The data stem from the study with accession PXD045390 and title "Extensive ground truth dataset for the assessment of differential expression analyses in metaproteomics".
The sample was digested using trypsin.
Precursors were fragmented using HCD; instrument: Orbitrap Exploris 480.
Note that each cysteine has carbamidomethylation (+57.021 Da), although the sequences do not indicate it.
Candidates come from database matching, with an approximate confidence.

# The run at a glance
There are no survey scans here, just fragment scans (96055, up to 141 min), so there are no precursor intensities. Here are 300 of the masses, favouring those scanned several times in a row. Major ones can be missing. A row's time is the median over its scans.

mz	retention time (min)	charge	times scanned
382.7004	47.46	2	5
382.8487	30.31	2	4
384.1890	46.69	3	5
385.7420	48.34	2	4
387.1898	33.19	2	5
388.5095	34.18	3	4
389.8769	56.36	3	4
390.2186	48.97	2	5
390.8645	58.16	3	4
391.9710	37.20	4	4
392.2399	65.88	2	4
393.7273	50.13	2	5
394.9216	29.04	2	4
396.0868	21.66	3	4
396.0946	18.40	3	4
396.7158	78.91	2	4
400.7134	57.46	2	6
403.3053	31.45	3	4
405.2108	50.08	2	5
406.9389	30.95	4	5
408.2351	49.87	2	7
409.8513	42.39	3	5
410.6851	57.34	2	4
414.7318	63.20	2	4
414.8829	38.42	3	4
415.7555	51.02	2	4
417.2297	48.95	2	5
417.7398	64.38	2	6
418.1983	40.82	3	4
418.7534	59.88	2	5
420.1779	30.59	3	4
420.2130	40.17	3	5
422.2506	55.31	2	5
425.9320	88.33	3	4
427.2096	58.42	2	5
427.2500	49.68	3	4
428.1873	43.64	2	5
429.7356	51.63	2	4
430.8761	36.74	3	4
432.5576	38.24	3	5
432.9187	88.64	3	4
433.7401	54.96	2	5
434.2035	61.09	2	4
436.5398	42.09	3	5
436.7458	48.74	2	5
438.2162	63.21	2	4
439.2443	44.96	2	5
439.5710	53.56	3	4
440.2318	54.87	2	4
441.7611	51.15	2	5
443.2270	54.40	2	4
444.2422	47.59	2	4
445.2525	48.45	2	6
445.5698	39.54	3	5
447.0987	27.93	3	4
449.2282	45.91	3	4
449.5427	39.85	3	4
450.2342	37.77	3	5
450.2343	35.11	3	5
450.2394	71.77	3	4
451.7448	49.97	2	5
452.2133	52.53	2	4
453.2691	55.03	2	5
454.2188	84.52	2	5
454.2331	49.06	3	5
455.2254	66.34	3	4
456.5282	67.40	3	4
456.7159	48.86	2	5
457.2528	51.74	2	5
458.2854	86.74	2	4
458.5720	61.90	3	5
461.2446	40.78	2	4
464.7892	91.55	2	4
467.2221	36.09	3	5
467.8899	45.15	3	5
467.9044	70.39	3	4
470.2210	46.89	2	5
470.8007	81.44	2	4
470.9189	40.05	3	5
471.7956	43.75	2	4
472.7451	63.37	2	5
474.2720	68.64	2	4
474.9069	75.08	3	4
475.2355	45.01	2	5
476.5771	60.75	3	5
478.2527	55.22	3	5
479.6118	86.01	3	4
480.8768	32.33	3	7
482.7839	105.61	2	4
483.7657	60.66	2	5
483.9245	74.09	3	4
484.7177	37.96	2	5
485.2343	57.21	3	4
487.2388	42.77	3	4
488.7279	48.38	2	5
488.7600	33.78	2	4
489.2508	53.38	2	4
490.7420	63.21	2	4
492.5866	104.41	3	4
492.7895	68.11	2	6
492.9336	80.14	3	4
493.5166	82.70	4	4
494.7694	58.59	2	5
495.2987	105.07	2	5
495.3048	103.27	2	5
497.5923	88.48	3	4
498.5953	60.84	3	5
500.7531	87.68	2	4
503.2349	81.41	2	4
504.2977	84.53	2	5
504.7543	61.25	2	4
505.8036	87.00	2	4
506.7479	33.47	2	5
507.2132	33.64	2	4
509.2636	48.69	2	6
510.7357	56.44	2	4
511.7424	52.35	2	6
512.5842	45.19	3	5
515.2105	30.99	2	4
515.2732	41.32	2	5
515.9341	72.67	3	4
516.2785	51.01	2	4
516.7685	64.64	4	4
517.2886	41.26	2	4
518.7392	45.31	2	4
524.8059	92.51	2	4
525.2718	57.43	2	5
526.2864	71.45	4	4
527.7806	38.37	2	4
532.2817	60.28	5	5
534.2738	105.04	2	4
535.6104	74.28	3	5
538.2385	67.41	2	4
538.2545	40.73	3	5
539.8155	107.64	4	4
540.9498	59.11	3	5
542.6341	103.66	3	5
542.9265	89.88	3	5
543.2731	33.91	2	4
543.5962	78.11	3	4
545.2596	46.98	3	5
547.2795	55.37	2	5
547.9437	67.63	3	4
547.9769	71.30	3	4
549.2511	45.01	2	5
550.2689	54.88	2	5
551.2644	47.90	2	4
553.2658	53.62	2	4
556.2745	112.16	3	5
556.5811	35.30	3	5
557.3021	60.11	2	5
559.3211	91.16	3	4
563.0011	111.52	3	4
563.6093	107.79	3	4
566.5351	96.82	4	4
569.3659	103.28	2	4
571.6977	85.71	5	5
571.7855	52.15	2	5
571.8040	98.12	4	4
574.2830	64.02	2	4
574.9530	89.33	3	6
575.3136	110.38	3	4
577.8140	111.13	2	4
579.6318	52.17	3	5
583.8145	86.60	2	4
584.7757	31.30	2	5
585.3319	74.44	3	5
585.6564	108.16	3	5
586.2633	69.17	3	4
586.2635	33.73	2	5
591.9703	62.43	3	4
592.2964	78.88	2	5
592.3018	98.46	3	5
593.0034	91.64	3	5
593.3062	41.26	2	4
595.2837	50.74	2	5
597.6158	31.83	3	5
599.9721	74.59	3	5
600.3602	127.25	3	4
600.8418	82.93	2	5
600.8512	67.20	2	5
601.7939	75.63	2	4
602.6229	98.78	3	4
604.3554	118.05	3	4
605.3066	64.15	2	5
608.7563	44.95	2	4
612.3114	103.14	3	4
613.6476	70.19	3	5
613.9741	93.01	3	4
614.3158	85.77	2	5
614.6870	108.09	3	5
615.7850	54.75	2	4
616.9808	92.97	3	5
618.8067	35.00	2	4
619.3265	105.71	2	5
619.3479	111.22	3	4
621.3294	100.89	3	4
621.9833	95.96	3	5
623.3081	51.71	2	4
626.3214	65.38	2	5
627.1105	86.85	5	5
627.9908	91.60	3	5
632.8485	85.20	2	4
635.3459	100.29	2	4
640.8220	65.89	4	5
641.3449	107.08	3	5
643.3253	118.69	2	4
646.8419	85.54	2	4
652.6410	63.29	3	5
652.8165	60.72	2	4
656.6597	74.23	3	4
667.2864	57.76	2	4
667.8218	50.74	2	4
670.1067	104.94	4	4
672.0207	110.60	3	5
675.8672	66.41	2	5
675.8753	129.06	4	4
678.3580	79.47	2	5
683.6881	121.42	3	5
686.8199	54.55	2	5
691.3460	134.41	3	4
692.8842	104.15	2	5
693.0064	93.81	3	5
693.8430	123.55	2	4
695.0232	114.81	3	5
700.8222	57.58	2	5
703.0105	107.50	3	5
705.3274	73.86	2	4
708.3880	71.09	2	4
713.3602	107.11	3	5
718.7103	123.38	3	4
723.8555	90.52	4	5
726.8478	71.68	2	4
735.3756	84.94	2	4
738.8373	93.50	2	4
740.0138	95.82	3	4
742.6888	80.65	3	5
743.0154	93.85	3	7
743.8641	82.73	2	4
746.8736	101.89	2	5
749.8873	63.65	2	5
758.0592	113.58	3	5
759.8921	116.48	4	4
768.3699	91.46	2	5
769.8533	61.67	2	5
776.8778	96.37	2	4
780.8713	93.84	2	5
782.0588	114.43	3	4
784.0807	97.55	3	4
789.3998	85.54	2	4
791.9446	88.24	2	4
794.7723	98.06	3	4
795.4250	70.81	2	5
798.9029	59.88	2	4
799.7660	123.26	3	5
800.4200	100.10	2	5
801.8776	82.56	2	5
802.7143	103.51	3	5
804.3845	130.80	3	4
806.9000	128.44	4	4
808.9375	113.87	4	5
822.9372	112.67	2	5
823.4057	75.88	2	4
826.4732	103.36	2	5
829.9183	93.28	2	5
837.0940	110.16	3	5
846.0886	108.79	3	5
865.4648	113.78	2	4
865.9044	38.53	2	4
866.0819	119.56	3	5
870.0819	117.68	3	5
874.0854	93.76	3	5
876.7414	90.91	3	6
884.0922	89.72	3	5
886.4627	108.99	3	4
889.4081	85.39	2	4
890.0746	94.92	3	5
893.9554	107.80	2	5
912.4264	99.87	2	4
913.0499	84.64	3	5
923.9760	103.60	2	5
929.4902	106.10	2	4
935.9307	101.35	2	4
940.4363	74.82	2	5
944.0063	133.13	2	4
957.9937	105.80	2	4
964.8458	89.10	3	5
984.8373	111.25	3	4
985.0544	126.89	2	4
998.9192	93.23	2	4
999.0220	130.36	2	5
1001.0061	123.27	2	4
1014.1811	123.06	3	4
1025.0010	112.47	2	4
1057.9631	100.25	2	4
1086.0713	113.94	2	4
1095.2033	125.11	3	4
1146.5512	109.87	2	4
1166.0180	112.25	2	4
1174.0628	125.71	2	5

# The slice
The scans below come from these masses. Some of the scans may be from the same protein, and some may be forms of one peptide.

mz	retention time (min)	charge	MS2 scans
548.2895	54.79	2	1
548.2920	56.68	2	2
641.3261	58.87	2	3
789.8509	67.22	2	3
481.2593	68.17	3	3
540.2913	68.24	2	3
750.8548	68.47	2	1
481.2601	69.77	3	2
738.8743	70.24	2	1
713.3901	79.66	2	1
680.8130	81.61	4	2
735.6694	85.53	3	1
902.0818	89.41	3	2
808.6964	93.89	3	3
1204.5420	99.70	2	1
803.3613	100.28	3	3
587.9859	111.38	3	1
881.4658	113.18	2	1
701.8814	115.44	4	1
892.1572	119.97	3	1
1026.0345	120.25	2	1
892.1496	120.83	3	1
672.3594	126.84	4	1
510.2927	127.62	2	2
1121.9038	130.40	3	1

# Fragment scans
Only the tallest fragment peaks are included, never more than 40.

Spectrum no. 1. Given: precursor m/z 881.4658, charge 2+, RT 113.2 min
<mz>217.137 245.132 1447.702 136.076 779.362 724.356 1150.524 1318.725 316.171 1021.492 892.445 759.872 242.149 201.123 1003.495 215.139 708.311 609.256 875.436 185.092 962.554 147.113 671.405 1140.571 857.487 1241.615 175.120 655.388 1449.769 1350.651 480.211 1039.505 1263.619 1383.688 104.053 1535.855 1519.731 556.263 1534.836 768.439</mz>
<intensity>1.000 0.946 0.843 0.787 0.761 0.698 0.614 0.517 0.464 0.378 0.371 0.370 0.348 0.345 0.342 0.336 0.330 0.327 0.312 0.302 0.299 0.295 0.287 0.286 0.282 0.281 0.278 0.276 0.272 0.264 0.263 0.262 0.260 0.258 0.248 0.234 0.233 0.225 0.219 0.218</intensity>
Sequence: LGAAMGADITVLSQSLSK
Chance of being right: 0.65
Alternative assignments: IGAAMGADITVLSQSLSK (0.15)
I/L variants: identical fragment masses.
Protein: Alcohol dehydrogenase (RL3212, Q1MEC7, Rhizobium johnstonii), if the peptide is right
Peaks accounted for, assuming the first: 1318.725 y13, 242.149 b3, 962.554 y9, 147.113 y1, 1449.769 y14, 104.053 immonium M
Probable co-eluting peptide: MIAPSLEKIAVEM[Oxidation]EGK, charge 2, m/z 881.46; its peaks: 245.132 b2, 316.171 b3, 480.211 y4, 609.256 y5, 779.362 y7, 892.445 y8

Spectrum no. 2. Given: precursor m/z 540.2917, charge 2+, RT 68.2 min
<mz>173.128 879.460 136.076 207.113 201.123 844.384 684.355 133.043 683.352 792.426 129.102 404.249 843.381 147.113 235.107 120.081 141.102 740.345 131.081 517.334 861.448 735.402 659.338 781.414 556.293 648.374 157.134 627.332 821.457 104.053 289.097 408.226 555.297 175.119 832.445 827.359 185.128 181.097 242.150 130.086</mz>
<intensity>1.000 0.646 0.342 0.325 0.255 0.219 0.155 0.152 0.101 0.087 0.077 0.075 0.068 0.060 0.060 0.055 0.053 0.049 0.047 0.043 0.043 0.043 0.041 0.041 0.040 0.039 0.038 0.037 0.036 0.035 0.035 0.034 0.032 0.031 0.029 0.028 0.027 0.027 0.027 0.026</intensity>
Sequence: SISGSMIGSIK
Chance of being right: 0.99
Protein: Alcohol dehydrogenase (RL3212, Q1MEC7, Rhizobium johnstonii)
Peaks accounted for: 173.128 a2, 879.460 y9, 201.123 b2, 792.426 y8, 129.102 y1-18, 404.249 y4, 147.113 y1, 517.334 y5, 861.448 y9-18, 735.402 y7, 648.374 y6, 104.053 immonium M, 130.086 y1-17

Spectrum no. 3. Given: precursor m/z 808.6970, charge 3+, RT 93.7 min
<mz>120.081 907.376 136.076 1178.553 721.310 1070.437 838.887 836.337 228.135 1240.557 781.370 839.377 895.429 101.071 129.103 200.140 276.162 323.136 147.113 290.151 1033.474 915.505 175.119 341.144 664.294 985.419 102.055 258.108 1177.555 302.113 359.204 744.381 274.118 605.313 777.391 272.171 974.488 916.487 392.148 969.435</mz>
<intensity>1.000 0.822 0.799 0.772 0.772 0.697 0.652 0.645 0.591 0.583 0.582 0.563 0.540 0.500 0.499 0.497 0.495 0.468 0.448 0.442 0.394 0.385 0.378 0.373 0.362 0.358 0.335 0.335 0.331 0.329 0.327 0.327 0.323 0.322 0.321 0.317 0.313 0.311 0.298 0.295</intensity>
Sequence: ETQEM[Oxidation]LDFCGEHNIVSEIEK
Chance of being right: 0.90
Protein: Alcohol dehydrogenase (RL3212, Q1MEC7, Rhizobium johnstonii)
Peaks accounted for: 120.081 immonium F, 838.887 y14^2+, 781.370 y13^2+, 895.429 y15^2+, 101.071 immonium Q, 129.103 y1-18, 147.113 y1, 1033.474 y17^2+, 341.144 b3-18, 102.055 a1, 605.313 y5
Probable co-eluting peptide: NINPSDTNEVVGLYADGSADDTR, charge 3, m/z 808.37; its peaks: 175.119 y1, 228.135 b2, 664.294 y6, 721.310 y7, 836.337 y8, 907.376 y9, 985.419 b9, 1070.437 y10

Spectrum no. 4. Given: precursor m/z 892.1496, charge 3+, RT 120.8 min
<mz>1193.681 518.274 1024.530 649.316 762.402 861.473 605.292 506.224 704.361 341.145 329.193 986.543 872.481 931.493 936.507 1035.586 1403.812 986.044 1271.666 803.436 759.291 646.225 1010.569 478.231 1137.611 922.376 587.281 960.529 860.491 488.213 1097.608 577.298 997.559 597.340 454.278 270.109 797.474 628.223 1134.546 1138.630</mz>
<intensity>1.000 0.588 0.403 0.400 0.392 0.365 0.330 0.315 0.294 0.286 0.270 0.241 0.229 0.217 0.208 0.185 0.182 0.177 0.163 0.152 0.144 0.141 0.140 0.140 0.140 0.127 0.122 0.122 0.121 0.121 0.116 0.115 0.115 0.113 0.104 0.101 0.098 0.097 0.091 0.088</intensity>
Sequence: VDGSFVVVGAPENPIPVHAFSIIPGR
Chance of being right: 0.90
Protein: Alcohol dehydrogenase (RL3212, Q1MEC7, Rhizobium johnstonii)
Peaks accounted for: 1193.681 y11, 605.292 b6, 506.224 b5, 704.361 b7, 341.145 b4-18, 329.193 y3, 986.543 y19^2+ iso1, 872.481 y16^2+, 931.493 b10, 936.507 y18^2+, 1035.586 y20^2+, 1403.812 y13, 986.044 y19^2+, 803.436 b8, 478.231 a5, 587.281 b6-18, 860.491 y8, 488.213 b5-18, 577.298 a6, 997.559 y9, 597.340 y11^2+
Probable co-eluting peptide: DTAGDDALYVLMPM[Oxidation]RV, charge 2, m/z 891.92; its peaks: 518.274 y4, 649.316 y5, 762.402 y6, 861.473 y7, 922.376 b9, 1024.530 y8, 1137.611 y9

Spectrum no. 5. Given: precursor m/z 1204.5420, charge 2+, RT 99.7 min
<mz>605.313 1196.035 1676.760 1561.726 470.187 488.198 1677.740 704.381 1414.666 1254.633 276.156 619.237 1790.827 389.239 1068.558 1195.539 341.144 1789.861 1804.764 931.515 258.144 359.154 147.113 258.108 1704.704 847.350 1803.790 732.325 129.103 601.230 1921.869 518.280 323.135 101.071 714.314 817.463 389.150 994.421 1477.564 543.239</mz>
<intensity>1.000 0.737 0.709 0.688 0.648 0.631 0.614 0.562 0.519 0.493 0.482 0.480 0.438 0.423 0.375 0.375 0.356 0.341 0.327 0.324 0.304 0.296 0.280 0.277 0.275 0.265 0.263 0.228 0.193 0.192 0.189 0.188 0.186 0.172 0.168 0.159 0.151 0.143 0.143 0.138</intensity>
Sequence: ETQEMLDFCGEHNIVSEIEK
Chance of being right: 0.99
Protein: Alcohol dehydrogenase (RL3212, Q1MEC7, Rhizobium johnstonii)
Peaks accounted for: 605.313 y5, 1196.035 precursor-17^2+, 1676.760 y14, 1561.726 y13, 470.187 b4-18, 488.198 b4, 704.381 y6, 1414.666 y12, 1254.633 y11, 276.156 y2, 619.237 b5, 389.239 y3, 1068.558 y9, 1195.539 precursor-18^2+, 341.144 b3-18, 1789.861 y15, 931.515 y8, 258.144 y2-18, 359.154 b3, 147.113 y1, 258.108 internal QE, 1704.704 b14, 847.350 b7, 1803.790 b15, 732.325 b6, 129.103 y1-18, 601.230 b5-18, 518.280 y4, 101.071 immonium Q, 714.314 b6-18, 817.463 y7, 389.150 internal QEM, 994.421 b8, 1477.564 b12

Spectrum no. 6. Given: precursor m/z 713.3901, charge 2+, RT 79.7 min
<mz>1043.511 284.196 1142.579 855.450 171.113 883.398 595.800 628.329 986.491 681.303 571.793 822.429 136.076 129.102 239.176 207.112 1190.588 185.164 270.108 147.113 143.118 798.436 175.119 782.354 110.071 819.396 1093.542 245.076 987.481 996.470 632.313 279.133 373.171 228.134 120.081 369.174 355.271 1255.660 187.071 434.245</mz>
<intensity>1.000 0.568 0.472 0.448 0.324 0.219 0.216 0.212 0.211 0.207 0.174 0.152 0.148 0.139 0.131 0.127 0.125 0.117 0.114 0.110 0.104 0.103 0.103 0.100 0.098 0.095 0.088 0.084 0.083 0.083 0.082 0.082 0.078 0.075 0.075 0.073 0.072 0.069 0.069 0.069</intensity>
Sequence: VAIVGMGGLGHMGVK
Chance of being right: 0.99
Protein: Alcohol dehydrogenase (RL3212, Q1MEC7, Rhizobium johnstonii)
Peaks accounted for: 1043.511 y11, 284.196 b3, 1142.579 y12, 855.450 y9, 171.113 b2, 628.329 y6, 986.491 y10, 571.793 y12^2+, 129.102 y1-18, 147.113 y1, 143.118 a2, 798.436 y8, 110.071 immonium H, 228.134 internal GGL, 1255.660 y13, 434.245 y4

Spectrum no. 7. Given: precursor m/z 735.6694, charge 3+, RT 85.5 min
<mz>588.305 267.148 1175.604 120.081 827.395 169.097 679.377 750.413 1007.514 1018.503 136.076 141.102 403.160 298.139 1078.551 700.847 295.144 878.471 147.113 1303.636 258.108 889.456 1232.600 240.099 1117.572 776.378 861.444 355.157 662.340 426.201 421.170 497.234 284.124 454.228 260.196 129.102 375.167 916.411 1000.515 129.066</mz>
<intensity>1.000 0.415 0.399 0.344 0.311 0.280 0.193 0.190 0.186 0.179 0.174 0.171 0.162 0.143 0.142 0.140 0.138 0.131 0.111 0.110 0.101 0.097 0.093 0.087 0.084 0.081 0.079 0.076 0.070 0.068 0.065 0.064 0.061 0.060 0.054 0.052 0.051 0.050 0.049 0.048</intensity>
Sequence: EQYMPGLAGTYNDFEADRK
Chance of being right: 0.60
Protein: Alcohol dehydrogenase (RL3212, Q1MEC7, Rhizobium johnstonii), if the peptide is right
Peaks accounted for: 120.081 immonium F, 827.395 y15^2+, 136.076 immonium Y, 403.160 b3-18, 147.113 y1, 258.108 b2, 240.099 b2-18, 421.170 b3, 129.102 y1-18
Probable co-eluting peptide: FFPAEQAGGAAYLK, charge 2, m/z 735.37; its peaks: 260.196 y2, 295.144 b2, 679.377 y7, 750.413 y8, 878.471 y9, 1007.514 y10, 1078.551 y11, 1175.604 y12

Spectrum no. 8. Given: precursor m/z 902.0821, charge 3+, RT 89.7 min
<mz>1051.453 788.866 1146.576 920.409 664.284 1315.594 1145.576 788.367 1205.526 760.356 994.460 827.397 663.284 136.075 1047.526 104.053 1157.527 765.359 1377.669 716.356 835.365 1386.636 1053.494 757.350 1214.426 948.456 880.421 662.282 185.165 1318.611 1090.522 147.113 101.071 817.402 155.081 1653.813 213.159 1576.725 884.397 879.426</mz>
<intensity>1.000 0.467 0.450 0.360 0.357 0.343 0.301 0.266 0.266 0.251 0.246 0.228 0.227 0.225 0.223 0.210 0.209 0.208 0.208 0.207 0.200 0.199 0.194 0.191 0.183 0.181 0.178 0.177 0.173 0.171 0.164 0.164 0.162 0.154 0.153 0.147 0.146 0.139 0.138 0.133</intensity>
Sequence: DLDREQYMPGLAGTYNDFEADRK
Chance of being right: 0.90
Protein: Alcohol dehydrogenase (RL3212, Q1MEC7, Rhizobium johnstonii)
Peaks accounted for: 1051.453 b8, 920.409 b7, 1315.594 y11, 1205.526 b10, 994.460 y8, 827.397 y15^2+, 136.075 immonium Y, 104.053 immonium M, 1157.527 y9, 765.359 b14-18^2+, 1386.636 y12, 757.350 b6, 880.421 y7, 1318.611 b11, 147.113 y1, 101.071 immonium Q, 155.081 internal PG, 884.397 y16-17^2+

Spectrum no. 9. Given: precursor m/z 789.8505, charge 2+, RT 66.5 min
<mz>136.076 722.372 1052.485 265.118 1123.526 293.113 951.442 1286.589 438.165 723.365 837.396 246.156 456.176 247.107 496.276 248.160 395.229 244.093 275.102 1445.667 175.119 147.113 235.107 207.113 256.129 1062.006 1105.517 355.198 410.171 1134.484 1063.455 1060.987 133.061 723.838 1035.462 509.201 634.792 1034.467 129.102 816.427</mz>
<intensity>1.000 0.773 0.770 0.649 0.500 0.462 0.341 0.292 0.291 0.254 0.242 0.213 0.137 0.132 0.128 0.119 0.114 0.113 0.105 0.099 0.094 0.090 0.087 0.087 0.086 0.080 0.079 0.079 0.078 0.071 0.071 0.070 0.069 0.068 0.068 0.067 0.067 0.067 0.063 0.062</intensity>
Sequence: EYYATNDPETFTK
Chance of being right: 0.99
Protein: Alcohol dehydrogenase (RL3212, Q1MEC7, Rhizobium johnstonii)
Peaks accounted for: 136.076 immonium Y, 722.372 y6, 1052.485 y9, 265.118 a2, 1123.526 y10, 293.113 b2, 951.442 y8, 1286.589 y11, 438.165 b3-18, 837.396 y7, 456.176 b3, 496.276 y4, 248.160 y2, 395.229 y3, 275.102 b2-18, 147.113 y1, 235.107 internal YA, 207.113 internal YA-28, 1105.517 y10-18, 1035.462 y9-17, 509.201 b4-18, 634.792 y11-18^2+, 129.102 y1-18

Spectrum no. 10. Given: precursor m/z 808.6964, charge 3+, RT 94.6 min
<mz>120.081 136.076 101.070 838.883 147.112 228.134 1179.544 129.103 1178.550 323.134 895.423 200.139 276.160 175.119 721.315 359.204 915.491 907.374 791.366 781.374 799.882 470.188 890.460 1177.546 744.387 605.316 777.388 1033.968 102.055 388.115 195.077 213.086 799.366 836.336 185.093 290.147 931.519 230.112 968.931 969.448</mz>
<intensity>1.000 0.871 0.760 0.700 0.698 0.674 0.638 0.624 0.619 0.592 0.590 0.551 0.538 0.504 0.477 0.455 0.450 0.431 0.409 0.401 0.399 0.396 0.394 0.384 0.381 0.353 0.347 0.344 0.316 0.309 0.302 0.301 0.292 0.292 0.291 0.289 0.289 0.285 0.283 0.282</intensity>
Same precursor as scan 3. Shared peaks include that scan's y1, y5, y13^2+, y14^2+ and y15^2+.
Sequence: ETQEM[Oxidation]LDFCGEHNIVSEIEK
Chance of being right: 0.90
Protein: Alcohol dehydrogenase (RL3212, Q1MEC7, Rhizobium johnstonii)
Peaks accounted for: 120.081 immonium F, 101.070 immonium Q, 838.883 y14^2+, 147.112 y1, 129.103 y1-18, 895.423 y15^2+, 276.160 y2, 781.374 y13^2+, 470.188 b4-18, 605.316 y5, 102.055 a1, 213.086 b2-18, 931.519 y8, 968.931 y16^2+

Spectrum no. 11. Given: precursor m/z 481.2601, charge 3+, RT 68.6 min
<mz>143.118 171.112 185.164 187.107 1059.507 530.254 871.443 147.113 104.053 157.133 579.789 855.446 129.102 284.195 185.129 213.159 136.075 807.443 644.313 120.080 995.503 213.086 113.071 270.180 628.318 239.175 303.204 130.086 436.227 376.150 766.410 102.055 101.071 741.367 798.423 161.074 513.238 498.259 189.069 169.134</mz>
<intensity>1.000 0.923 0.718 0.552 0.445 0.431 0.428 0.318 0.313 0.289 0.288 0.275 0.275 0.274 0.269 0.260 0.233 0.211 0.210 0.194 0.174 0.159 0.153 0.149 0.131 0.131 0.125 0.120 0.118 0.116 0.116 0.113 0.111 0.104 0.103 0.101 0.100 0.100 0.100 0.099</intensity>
Compared with scan 6, the neutral mass is about 15.99 Da heavier. Recurring here: that scan's b2, b3 and y1. Moved by the same mass, divided by the ion's charge: that scan's y6 to 644.313, y9 to 871.443, y11 to 1059.507, y12^2+ to 579.789.
Sequence: VAIVGMGGLGHM[Oxidation]GVK
Chance of being right: 0.85
Alternative assignments: VAIVGM[Oxidation]GGLGHMGVK (0.15)
The peaks do not settle the modification site.
Protein: Alcohol dehydrogenase (RL3212, Q1MEC7, Rhizobium johnstonii)
Peaks accounted for, assuming the first: 143.118 a2, 171.112 b2, 185.164 internal IV-28, 1059.507 y11, 530.254 y11^2+, 871.443 y9, 147.113 y1, 104.053 immonium M, 157.133 internal AI-28, 579.789 y12^2+, 129.102 y1-18, 284.195 b3, 185.129 internal AI, 213.159 internal IV, 807.443 y9-64, 644.313 y6, 995.503 y11-64, 270.180 internal IVG, 303.204 y3, 130.086 y1-17, 436.227 y9^2+, 161.074 internal GM-28, 498.259 y11-64^2+, 189.069 internal GM

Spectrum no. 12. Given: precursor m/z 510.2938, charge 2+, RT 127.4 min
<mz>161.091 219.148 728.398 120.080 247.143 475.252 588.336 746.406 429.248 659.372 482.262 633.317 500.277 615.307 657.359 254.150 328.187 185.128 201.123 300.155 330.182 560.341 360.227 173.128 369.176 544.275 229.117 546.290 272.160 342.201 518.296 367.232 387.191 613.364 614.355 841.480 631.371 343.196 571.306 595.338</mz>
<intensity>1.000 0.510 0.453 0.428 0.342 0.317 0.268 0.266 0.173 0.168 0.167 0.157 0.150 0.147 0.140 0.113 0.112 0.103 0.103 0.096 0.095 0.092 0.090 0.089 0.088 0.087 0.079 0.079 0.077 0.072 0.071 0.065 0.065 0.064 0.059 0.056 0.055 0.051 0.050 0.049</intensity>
Sequence: FVIDIASLAA
Chance of being right: 0.50
Alternative assignments: FVIDLASLAA (0.50)
I/L variants: identical fragment masses.
Protein: Alcohol dehydrogenase (RL3212, Q1MEC7, Rhizobium johnstonii)
Peaks accounted for, assuming the first: 161.091 y2, 219.148 a2, 728.398 b7-18, 120.080 immonium F, 247.143 b2, 475.252 b4, 588.336 b5, 746.406 b7, 659.372 b6, 254.150 internal IAS-18, 328.187 internal VID, 185.128 internal IA, 201.123 internal SL, 300.155 internal DIA, 560.341 a5, 360.227 b3, 173.128 internal SL-28, 229.117 internal ID, 272.160 internal IAS, 342.201 internal IDI, 841.480 b8-18, 343.196 y4-18

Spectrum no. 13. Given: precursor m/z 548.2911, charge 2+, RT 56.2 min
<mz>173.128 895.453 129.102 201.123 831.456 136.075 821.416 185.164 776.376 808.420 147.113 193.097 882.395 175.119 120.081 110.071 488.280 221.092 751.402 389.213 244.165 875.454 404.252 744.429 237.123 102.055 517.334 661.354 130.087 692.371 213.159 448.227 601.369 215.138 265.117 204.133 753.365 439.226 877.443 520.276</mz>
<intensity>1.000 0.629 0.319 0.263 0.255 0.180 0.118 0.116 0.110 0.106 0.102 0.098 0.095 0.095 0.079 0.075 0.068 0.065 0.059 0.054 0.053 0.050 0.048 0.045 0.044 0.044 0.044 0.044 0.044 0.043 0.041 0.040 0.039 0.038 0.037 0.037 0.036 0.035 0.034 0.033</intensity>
Relative to scan 2, this peptide measures about 16.00 Da heavier. Shared peaks include that scan's b2, y1, y4 and y5. Moved by the same mass: that scan's y7 to 751.402, y8 to 808.420, y9 to 895.453.
Sequence: SISGSM[Oxidation]IGSIK
Chance of being right: 0.99
Protein: Alcohol dehydrogenase (RL3212, Q1MEC7, Rhizobium johnstonii)
Peaks accounted for: 173.128 a2, 895.453 y9, 129.102 y1-18, 201.123 b2, 831.456 y9-64, 808.420 y8, 147.113 y1, 751.402 y7, 404.252 y4, 744.429 y8-64, 517.334 y5, 130.087 y1-17, 448.227 y9^2+, 439.226 y9-18^2+, 877.443 y9-18

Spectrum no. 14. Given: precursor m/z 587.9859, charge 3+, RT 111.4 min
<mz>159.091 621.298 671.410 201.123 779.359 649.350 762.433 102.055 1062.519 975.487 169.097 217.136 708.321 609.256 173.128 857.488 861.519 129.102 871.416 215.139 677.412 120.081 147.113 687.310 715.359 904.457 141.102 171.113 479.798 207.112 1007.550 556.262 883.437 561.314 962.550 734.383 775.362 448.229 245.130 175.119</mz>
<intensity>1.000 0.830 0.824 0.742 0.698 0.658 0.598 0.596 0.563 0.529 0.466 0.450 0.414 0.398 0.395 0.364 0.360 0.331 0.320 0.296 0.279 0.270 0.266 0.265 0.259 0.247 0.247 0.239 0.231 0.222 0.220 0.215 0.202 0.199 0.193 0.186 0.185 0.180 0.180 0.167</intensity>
Sequence: LGAAMGADITVLSQSLSK
Chance of being right: 0.70
Alternative assignments: IGAAMGADITVLSQSLSK (0.15)
I/L variants: identical fragment masses.
Protein: Alcohol dehydrogenase (RL3212, Q1MEC7, Rhizobium johnstonii)
Peaks accounted for, assuming the first: 649.350 y6, 762.433 y7, 129.102 y1-18, 147.113 y1, 687.310 b8, 171.113 b2, 883.437 b10-18, 962.550 y9
Probable co-eluting peptide: MIAPSLEEIAVEM[Oxidation]EGK, charge 3, m/z 588.29; its peaks: 245.130 b2, 609.256 y5, 708.321 y6, 779.359 y7, 871.416 b8

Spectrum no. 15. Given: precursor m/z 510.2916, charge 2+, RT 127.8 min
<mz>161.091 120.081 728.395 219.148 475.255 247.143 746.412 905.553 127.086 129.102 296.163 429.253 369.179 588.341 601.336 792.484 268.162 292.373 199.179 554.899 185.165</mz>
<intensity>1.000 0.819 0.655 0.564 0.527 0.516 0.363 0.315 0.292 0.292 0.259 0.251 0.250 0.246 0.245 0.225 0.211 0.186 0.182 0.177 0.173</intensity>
Sequence: FVIDIASLAA
Chance of being right: 0.50
Alternative assignments: FVIDLASLAA (0.50)
I/L variants: identical fragment masses.
Protein: Alcohol dehydrogenase (RL3212, Q1MEC7, Rhizobium johnstonii)
Peaks accounted for, assuming the first: 161.091 y2, 120.081 immonium F, 728.395 b7-18, 219.148 a2, 475.255 b4, 247.143 b2, 746.412 b7, 588.341 b5

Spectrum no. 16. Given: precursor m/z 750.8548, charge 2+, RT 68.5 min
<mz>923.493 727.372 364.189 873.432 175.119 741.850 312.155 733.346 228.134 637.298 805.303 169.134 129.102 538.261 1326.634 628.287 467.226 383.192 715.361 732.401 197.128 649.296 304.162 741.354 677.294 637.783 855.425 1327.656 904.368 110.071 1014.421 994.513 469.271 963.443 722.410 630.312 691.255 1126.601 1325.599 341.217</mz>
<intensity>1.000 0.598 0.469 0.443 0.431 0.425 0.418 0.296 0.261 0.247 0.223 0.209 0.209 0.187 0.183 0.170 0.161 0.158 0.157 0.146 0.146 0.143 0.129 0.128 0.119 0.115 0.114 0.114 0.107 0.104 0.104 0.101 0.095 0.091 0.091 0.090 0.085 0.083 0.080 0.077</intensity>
Sequence: INIQQVNEAYER with an aluminium ion in place of three protons (+23.958 Da) (unlocalised)
Chance of being right: 0.90
Protein: Alcohol dehydrogenase (RL3212, Q1MEC7, Rhizobium johnstonii)
Peaks accounted for: 175.119 y1, 741.850 precursor-18^2+, 228.134 b2, 637.298 y10^2+, 805.303 y6, 538.261 y4, 628.287 y10-18^2+, 467.226 y3, 304.162 y2, 904.368 y7, 1014.421 y8-18, 469.271 b4, 963.443 b8, 691.255 y5, 341.217 b3

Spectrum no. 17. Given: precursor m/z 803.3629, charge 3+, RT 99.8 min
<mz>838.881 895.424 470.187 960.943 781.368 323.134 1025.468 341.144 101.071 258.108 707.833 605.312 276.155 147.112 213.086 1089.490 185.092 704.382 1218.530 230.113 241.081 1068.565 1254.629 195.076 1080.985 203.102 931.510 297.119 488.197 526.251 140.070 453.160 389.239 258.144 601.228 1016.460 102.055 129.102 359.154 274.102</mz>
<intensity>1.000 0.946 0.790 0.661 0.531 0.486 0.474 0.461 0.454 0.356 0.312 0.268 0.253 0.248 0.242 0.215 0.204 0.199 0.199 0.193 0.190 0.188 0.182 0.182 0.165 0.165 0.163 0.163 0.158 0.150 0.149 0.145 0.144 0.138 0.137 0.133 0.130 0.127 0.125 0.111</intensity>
The same neutral mass as scan 5, in a different charge state and at about the same time. Shared peaks include scan 5's y1, y2, y3, y5, y6, y8, y9 and y11.
Sequence: ETQEMLDFCGEHNIVSEIEK
Chance of being right: 0.99
Protein: Alcohol dehydrogenase (RL3212, Q1MEC7, Rhizobium johnstonii)
Peaks accounted for: 838.881 y14^2+, 895.424 y15^2+, 470.187 b4-18, 960.943 y16^2+, 781.368 y13^2+, 1025.468 y17^2+, 341.144 b3-18, 101.071 immonium Q, 258.108 internal QE, 707.833 y12^2+, 605.312 y5, 276.155 y2, 147.112 y1, 213.086 b2-18, 1089.490 y18^2+, 704.382 y6, 230.113 internal TQ, 1068.565 y9, 1254.629 y11, 1080.985 y18-17^2+, 203.102 a2, 931.510 y8, 488.197 b4, 389.239 y3, 258.144 y2-18, 601.228 b5-18, 1016.460 y17-18^2+, 102.055 a1, 129.102 y1-18, 359.154 b3

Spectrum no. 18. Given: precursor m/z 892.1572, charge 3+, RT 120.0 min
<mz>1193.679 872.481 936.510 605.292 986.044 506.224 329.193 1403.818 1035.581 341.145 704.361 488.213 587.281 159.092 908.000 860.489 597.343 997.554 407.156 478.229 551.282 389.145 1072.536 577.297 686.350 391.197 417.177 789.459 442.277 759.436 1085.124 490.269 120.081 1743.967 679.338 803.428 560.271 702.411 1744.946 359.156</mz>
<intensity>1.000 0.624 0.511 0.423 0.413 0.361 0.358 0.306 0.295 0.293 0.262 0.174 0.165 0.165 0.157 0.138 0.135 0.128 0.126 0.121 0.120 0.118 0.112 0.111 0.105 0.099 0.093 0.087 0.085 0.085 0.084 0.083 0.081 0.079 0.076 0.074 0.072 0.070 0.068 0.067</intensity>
The same precursor as scan 4. Shared peaks include scan 4's y9, y11, y11^2+, y13, y16^2+, y18^2+, y19^2+ and y20^2+.
Sequence: VDGSFVVVGAPENPIPVHAFSIIPGR
Chance of being right: 0.90
Protein: Alcohol dehydrogenase (RL3212, Q1MEC7, Rhizobium johnstonii)
Peaks accounted for: 1193.679 y11, 872.481 y16^2+, 936.510 y18^2+, 605.292 b6, 986.044 y19^2+, 506.224 b5, 329.193 y3, 1403.818 y13, 1035.581 y20^2+, 341.145 b4-18, 704.361 b7, 488.213 b5-18, 587.281 b6-18, 908.000 y17^2+, 597.343 y11^2+, 997.554 y9, 407.156 internal DGSF, 478.229 a5, 551.282 internal PENPI, 577.297 a6, 686.350 b7-18, 391.197 internal GSFV, 789.459 y7, 442.277 y4, 759.436 y14^2+, 120.081 immonium F, 1743.967 y16, 803.428 b8, 702.411 y13^2+, 359.156 b4

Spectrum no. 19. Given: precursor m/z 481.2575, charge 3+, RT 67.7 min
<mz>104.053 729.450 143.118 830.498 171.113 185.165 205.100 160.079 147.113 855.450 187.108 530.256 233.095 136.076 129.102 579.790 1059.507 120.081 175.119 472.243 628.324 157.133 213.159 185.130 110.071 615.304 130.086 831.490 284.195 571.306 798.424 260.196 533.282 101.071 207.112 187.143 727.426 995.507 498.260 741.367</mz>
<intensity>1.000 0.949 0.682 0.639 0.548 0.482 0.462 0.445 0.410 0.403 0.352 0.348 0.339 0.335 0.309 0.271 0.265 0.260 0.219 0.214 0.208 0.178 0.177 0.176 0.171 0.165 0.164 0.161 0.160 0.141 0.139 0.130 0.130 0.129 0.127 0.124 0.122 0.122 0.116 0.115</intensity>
The same precursor as scan 11. A modification may sit on another residue here, which would move the fragments between the two sites. Shared peaks include scan 11's b2, b3, y1, y11, y11^2+ and y12^2+.
Sequence: VAIVGM[Oxidation]GGLGHMGVK
Chance of being right: 0.99
Protein: Alcohol dehydrogenase (RL3212, Q1MEC7, Rhizobium johnstonii)
Peaks accounted for: 104.053 immonium M, 143.118 a2, 171.113 b2, 185.165 internal IV-28, 147.113 y1, 855.450 y9, 530.256 y11^2+, 129.102 y1-18, 579.790 y12^2+, 1059.507 y11, 628.324 y6, 157.133 internal AI-28, 213.159 internal IV, 185.130 internal AI, 110.071 immonium H, 130.086 y1-17, 284.195 b3, 571.306 y5, 798.424 y8, 995.507 y11-64, 498.260 y11-64^2+

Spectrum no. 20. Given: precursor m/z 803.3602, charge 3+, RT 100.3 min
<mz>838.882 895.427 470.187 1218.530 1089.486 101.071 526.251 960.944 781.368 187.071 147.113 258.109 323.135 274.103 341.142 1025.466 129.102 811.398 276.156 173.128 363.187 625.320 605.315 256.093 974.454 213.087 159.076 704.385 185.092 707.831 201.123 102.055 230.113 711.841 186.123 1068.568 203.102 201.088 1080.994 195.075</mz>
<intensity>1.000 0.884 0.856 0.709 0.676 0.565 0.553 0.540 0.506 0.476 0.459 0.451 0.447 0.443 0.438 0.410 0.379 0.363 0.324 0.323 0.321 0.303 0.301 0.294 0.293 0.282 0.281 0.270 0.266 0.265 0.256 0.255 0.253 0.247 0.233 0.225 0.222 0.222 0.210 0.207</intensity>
The same precursor as scan 17 and at about the same time. The peaks in common include that scan's y9, y12^2+, y13^2+, y14^2+, y15^2+, y16^2+, y17^2+ and y18^2+.
Sequence: ETQEMLDFCGEHNIVSEIEK
Chance of being right: 0.99
Protein: Alcohol dehydrogenase (RL3212, Q1MEC7, Rhizobium johnstonii)
Peaks accounted for: 838.882 y14^2+, 895.427 y15^2+, 470.187 b4-18, 1089.486 y18^2+, 101.071 immonium Q, 960.944 y16^2+, 781.368 y13^2+, 187.071 internal GE, 147.113 y1, 258.109 internal QE, 341.142 b3-18, 1025.466 y17^2+, 129.102 y1-18, 276.156 y2, 605.315 y5, 213.087 b2-18, 159.076 internal GE-28, 704.385 y6, 707.831 y12^2+, 102.055 a1, 230.113 internal TQ, 1068.568 y9, 203.102 a2, 1080.994 y18-17^2+

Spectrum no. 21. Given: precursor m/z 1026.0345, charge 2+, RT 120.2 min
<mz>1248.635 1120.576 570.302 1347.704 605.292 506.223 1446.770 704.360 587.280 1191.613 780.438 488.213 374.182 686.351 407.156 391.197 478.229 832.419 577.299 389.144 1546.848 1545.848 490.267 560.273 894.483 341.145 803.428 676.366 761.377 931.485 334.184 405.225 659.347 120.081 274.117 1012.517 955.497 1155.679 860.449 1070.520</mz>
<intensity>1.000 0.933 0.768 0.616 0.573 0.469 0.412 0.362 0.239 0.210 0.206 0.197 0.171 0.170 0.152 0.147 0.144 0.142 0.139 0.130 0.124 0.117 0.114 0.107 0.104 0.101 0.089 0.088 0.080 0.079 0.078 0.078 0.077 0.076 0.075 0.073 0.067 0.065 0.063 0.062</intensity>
Relative to scan 4, this peptide measures about 623.37 Da lighter. Shared peaks include scan 4's b5, b6, b7, b8 and b10. Shifted by that mass: that scan's y9 to 374.182 (y3 here), y11 to 570.302 (y5 here), y13 to 780.438 (y7 here).
Sequence: VDGSFVVVGAPENPIPVHAF
Chance of being right: 0.99
Protein: Alcohol dehydrogenase (RL3212, Q1MEC7, Rhizobium johnstonii)
Peaks accounted for: 1248.635 y12, 1120.576 y10, 570.302 y5, 1347.704 y13, 605.292 b6, 506.223 b5, 1446.770 y14, 704.360 b7, 587.280 b6-18, 1191.613 y11, 780.438 y7, 488.213 b5-18, 374.182 y3, 686.351 b7-18, 407.156 internal DGSF, 391.197 internal GSFV, 478.229 a5, 577.299 a6, 1546.848 y15 iso1, 1545.848 y15, 894.483 y8, 341.145 b4-18, 803.428 b8, 676.366 a7, 931.485 b10, 405.225 internal PVHA, 120.081 immonium F, 860.449 b9

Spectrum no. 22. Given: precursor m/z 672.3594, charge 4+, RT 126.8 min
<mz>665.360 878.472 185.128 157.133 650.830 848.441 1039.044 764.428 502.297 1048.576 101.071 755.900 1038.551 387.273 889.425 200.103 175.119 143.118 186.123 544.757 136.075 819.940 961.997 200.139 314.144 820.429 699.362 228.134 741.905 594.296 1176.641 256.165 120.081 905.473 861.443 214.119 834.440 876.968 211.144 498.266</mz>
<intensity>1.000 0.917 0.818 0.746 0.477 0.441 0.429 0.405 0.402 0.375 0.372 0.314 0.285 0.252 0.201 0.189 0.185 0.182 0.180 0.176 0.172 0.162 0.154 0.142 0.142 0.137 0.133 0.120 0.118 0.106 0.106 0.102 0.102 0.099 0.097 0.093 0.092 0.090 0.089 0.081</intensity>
Sequence: no peptide assigned

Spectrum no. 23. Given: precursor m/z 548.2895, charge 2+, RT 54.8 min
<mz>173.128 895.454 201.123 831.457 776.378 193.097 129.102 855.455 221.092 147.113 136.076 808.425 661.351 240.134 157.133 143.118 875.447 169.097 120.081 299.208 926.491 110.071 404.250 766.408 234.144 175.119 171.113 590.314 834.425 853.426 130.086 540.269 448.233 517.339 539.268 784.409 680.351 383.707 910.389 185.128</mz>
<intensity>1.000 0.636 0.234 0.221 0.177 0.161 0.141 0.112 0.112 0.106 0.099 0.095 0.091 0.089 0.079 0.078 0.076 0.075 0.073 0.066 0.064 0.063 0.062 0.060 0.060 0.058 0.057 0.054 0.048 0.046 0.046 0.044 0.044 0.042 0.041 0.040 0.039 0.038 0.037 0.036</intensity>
Same precursor as scan 13. The peaks in common include that scan's b2, y1, y4, y5, y8, y9 and y9^2+.
Sequence: SISGSM[Oxidation]IGSIK
Chance of being right: 0.99
Protein: Alcohol dehydrogenase (RL3212, Q1MEC7, Rhizobium johnstonii)
Peaks accounted for: 173.128 a2, 895.454 y9, 201.123 b2, 831.457 y9-64, 129.102 y1-18, 147.113 y1, 808.425 y8, 143.118 internal IG-28, 404.250 y4, 171.113 internal IG, 130.086 y1-17, 448.233 y9^2+, 517.339 y5

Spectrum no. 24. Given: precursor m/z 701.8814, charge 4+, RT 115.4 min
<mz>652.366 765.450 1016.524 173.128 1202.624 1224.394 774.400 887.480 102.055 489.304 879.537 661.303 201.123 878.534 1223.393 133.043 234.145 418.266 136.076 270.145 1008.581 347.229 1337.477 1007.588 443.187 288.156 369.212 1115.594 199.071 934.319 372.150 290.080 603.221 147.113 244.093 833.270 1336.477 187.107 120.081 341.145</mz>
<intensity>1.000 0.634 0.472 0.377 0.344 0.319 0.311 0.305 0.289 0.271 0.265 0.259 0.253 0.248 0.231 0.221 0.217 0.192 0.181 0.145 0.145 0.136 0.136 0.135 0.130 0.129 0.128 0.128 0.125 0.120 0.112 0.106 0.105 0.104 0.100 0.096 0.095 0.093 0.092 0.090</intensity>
Sequence: TPLGEYLLAVGGNEEAAYVAGVPIAVTK with an M+2 precursor
Chance of being right: 0.30
Alternative assignments: VDGSFVVVGAPEN[Deamidated]PIPVHAFSIIPGRK with an M+1 precursor (0.05)
Peaks accounted for, assuming the first: 774.400 b7, 887.480 b8, 102.055 immonium E, 201.123 y4-17^2+, 418.266 y4, 136.076 immonium Y, 347.229 y3, 369.212 b4, 147.113 y1

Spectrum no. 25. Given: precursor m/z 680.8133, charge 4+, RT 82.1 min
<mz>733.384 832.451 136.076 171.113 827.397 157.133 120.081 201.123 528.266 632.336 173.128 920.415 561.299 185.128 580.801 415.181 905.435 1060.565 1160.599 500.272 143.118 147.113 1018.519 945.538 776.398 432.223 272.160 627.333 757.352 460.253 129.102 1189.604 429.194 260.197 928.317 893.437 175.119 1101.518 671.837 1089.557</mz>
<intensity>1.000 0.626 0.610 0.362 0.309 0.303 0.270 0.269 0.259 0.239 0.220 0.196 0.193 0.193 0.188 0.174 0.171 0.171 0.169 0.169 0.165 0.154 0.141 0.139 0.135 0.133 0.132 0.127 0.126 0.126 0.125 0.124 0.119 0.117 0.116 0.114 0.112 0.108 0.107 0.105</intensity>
Compared with scan 8, the neutral mass is about 16.00 Da heavier. Recurring here: scan 8's b6, b7, y1 and y15^2+.
Sequence: DLDREQYM[Oxidation]PGLAGTYNDFEADRK
Chance of being right: 0.60
Protein: Alcohol dehydrogenase (RL3212, Q1MEC7, Rhizobium johnstonii), if the peptide is right
Peaks accounted for: 136.076 immonium Y, 827.397 y15^2+, 120.081 immonium F, 201.123 a2, 920.415 b7, 147.113 y1, 757.352 b6, 129.102 y1-18
Probable co-eluting peptide: VAEDLVTATGLDR, charge 2, m/z 680.36; its peaks: 171.113 b2, 175.119 y1, 415.181 b4, 460.253 y4, 528.266 b5, 561.299 y5, 627.333 b6, 632.336 y6, 733.384 y7, 832.451 y8, 945.538 y9, 1060.565 y10, 1189.604 y11

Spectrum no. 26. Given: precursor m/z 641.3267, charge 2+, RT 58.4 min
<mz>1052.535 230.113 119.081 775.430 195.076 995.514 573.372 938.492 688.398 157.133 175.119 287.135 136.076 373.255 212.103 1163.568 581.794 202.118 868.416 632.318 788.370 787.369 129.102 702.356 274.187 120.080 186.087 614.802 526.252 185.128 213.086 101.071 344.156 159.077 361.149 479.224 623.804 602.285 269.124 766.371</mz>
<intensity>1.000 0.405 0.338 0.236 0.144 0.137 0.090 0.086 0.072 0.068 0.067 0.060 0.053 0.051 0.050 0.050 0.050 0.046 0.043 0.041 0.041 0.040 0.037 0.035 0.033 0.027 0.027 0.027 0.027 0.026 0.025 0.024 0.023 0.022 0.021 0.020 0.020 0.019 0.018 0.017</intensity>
Sequence: TQGGYSDSIVVR
Chance of being right: 0.99
Protein: Alcohol dehydrogenase (RL3212, Q1MEC7, Rhizobium johnstonii)
Peaks accounted for: 1052.535 y10, 230.113 b2, 775.430 y7, 995.514 y9, 573.372 y5, 938.492 y8, 688.398 y6, 175.119 y1, 287.135 b3, 136.076 immonium Y, 373.255 y3, 212.103 b2-18, 1163.568 y11-17, 581.794 y11-18^2+, 202.118 a2, 632.318 precursor-18^2+, 274.187 y2, 186.087 internal QG, 213.086 b2-17, 101.071 immonium Q, 344.156 b4, 269.124 b3-18

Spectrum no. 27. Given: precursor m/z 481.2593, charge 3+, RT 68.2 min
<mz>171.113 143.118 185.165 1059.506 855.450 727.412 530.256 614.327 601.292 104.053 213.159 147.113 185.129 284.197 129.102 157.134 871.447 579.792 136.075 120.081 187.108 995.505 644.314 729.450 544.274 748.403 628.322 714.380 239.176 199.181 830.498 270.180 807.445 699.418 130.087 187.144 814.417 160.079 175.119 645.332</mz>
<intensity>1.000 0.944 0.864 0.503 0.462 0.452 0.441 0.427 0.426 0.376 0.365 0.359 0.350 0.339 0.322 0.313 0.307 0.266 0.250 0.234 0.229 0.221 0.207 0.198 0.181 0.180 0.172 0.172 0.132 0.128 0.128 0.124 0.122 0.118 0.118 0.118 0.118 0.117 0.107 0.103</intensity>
The same precursor as scan 11 and at about the same time. The peaks in common include scan 11's b2, b3, y1, y6, y9, y11, y11^2+ and y12^2+.
Sequence: VAIVGMGGLGHM[Oxidation]GVK
Chance of being right: 0.70
Alternative assignments: VAIVGM[Oxidation]GGLGHMGVK (0.25)
The peaks do not settle the modification site.
Protein: Alcohol dehydrogenase (RL3212, Q1MEC7, Rhizobium johnstonii)
Peaks accounted for, assuming the first: 171.113 b2, 143.118 a2, 185.165 internal IV-28, 1059.506 y11, 530.256 y11^2+, 104.053 immonium M, 213.159 internal IV, 147.113 y1, 185.129 internal AI, 284.197 b3, 129.102 y1-18, 157.134 internal AI-28, 871.447 y9, 579.792 y12^2+, 995.505 y11-64, 644.314 y6, 270.180 internal IVG, 807.445 y9-64, 130.087 y1-17, 814.417 y8

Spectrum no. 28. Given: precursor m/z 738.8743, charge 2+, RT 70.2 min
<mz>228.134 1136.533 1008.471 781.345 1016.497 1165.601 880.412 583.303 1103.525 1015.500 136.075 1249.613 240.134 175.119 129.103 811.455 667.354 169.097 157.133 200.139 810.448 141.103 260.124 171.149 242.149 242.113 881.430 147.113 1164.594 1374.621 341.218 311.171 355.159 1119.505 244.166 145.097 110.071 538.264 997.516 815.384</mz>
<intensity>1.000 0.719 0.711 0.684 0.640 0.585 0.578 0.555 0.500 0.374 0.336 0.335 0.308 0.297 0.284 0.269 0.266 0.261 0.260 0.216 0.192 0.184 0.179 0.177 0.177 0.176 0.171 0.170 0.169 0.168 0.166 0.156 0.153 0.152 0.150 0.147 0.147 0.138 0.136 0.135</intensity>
Compared with scan 16, the neutral mass is about 23.96 Da lighter. The peaks in common include that scan's b2, b3, y1 and y4. Shifted by that mass: that scan's y6 to 781.345, y7 to 880.412.
Sequence: INIQQVNEAYER
Chance of being right: 0.99
Protein: Alcohol dehydrogenase (RL3212, Q1MEC7, Rhizobium johnstonii)
Peaks accounted for: 228.134 b2, 1136.533 y9, 1008.471 y8, 781.345 y6, 880.412 y7, 136.075 immonium Y, 1249.613 y10, 175.119 y1, 200.139 a2, 810.448 b7, 242.149 internal IQ, 341.218 b3, 1119.505 y9-17, 538.264 y4

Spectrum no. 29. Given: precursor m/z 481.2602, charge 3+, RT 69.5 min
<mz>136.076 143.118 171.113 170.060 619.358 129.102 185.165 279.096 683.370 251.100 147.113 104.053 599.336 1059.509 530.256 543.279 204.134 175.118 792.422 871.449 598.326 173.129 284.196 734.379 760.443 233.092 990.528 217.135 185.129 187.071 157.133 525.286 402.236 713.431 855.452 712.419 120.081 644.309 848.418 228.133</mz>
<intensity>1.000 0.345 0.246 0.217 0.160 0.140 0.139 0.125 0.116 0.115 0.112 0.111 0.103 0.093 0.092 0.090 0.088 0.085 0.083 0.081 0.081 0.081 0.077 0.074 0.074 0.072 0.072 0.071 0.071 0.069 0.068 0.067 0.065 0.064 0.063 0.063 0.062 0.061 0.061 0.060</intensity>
The same precursor as scan 11. Recurring here: scan 11's b2, b3, y1, y6, y9, y11 and y11^2+.
Sequence: VAIVGMGGLGHM[Oxidation]GVK
Chance of being right: 0.80
Alternative assignments: VAIVGM[Oxidation]GGLGHMGVK (0.10)
The peaks do not settle the modification site.
Protein: Alcohol dehydrogenase (RL3212, Q1MEC7, Rhizobium johnstonii)
Peaks accounted for, assuming the first: 143.118 a2, 171.113 b2, 129.102 y1-18, 147.113 y1, 104.053 immonium M, 1059.509 y11, 530.256 y11^2+, 871.449 y9, 284.196 b3, 644.309 y6, 228.133 internal GGL

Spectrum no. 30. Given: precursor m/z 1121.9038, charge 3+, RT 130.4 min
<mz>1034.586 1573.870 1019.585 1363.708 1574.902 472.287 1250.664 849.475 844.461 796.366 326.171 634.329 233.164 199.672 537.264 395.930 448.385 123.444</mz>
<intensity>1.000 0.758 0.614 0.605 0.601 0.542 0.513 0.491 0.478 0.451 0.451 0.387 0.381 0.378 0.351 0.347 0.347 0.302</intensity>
Sequence: EGYVM[Oxidation]SIPDNLPLDASAPLLCAGITLYSPLR with an M+1 precursor
Chance of being right: 0.50
Alternative assignments: EGYVM[Oxidation]SIPDN[Deamidated]LPLDASAPLLCAGITLYSPLR (0.10)
Deamidation and a 13C precursor both add about 1 Da.
Protein: Alcohol dehydrogenase (RL3212, Q1MEC7, Rhizobium johnstonii), if the peptide is right
Peaks accounted for, assuming the first: 1573.870 y14, 1019.585 y9, 472.287 y4, 1250.664 y11, 849.475 y7, 796.366 b7, 326.171 internal IPD, 537.264 internal PDNLP

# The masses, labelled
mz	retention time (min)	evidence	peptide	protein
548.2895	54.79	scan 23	SISGSM[Oxidation]IGSIK	Alcohol dehydrogenase (Q1MEC7)
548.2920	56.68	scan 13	SISGSM[Oxidation]IGSIK	Alcohol dehydrogenase (Q1MEC7)
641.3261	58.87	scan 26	TQGGYSDSIVVR	Alcohol dehydrogenase (Q1MEC7)
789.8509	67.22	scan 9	EYYATNDPETFTK	Alcohol dehydrogenase (Q1MEC7)
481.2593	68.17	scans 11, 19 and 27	VAIVGM[Oxidation]GGLGHMGVK	Alcohol dehydrogenase (Q1MEC7)
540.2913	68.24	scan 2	SISGSMIGSIK	Alcohol dehydrogenase (Q1MEC7)
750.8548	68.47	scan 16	INIQQVNEAYER, carrying an aluminium ion in place of three protons (+23.958 Da) at an undetermined site	Alcohol dehydrogenase (Q1MEC7)
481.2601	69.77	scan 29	VAIVGMGGLGHM[Oxidation]GVK (site uncertain)	Alcohol dehydrogenase (Q1MEC7)
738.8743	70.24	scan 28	INIQQVNEAYER	Alcohol dehydrogenase (Q1MEC7)
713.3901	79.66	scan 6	VAIVGMGGLGHMGVK	Alcohol dehydrogenase (Q1MEC7)
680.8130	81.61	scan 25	DLDREQYM[Oxidation]PGLAGTYNDFEADRK (uncertain)	Alcohol dehydrogenase (Q1MEC7), if the peptide is right
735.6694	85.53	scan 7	EQYMPGLAGTYNDFEADRK (uncertain)	Alcohol dehydrogenase (Q1MEC7), if the peptide is right
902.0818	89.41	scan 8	DLDREQYMPGLAGTYNDFEADRK	Alcohol dehydrogenase (Q1MEC7)
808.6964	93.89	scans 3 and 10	ETQEM[Oxidation]LDFCGEHNIVSEIEK	Alcohol dehydrogenase (Q1MEC7)
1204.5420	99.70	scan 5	ETQEMLDFCGEHNIVSEIEK	Alcohol dehydrogenase (Q1MEC7)
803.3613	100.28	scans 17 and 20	ETQEMLDFCGEHNIVSEIEK	Alcohol dehydrogenase (Q1MEC7)
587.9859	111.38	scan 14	LGAAMGADITVLSQSLSK (I or L uncertain)	Alcohol dehydrogenase (Q1MEC7)
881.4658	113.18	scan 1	LGAAMGADITVLSQSLSK (uncertain)	Alcohol dehydrogenase (Q1MEC7), if the peptide is right
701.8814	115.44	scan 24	TPLGEYLLAVGGNEEAAYVAGVPIAVTK with an M+2 precursor (only a guess)	-
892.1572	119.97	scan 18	VDGSFVVVGAPENPIPVHAFSIIPGR	Alcohol dehydrogenase (Q1MEC7)
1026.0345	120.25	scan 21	VDGSFVVVGAPENPIPVHAF	Alcohol dehydrogenase (Q1MEC7)
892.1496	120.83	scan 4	VDGSFVVVGAPENPIPVHAFSIIPGR	Alcohol dehydrogenase (Q1MEC7)
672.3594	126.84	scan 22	unknown	-
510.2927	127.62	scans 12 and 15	FVIDIASLAA (I or L uncertain)	Alcohol dehydrogenase (Q1MEC7)
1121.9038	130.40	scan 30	EGYVM[Oxidation]SIPDNLPLDASAPLLCAGITLYSPLR with an M+1 precursor (only a guess)	Alcohol dehydrogenase (Q1MEC7), if the peptide is right

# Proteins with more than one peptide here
- Scans 2, 3, 4, 5, 6, 8, 9, 10, 11, 12, 13, 14, 15, 16, 17, 18, 19, 20, 21, 23, 26, 27, 28 and 29: 11 peptides of Alcohol dehydrogenase (RL3212, Q1MEC7, Rhizobium johnstonii). These scans cover residues 101-123, 126-137, 178-210, 221-233, 260-285, 287-329 and 339-348 of its 348 residues. Scans 1, 7, 25 and 30 may belong here too.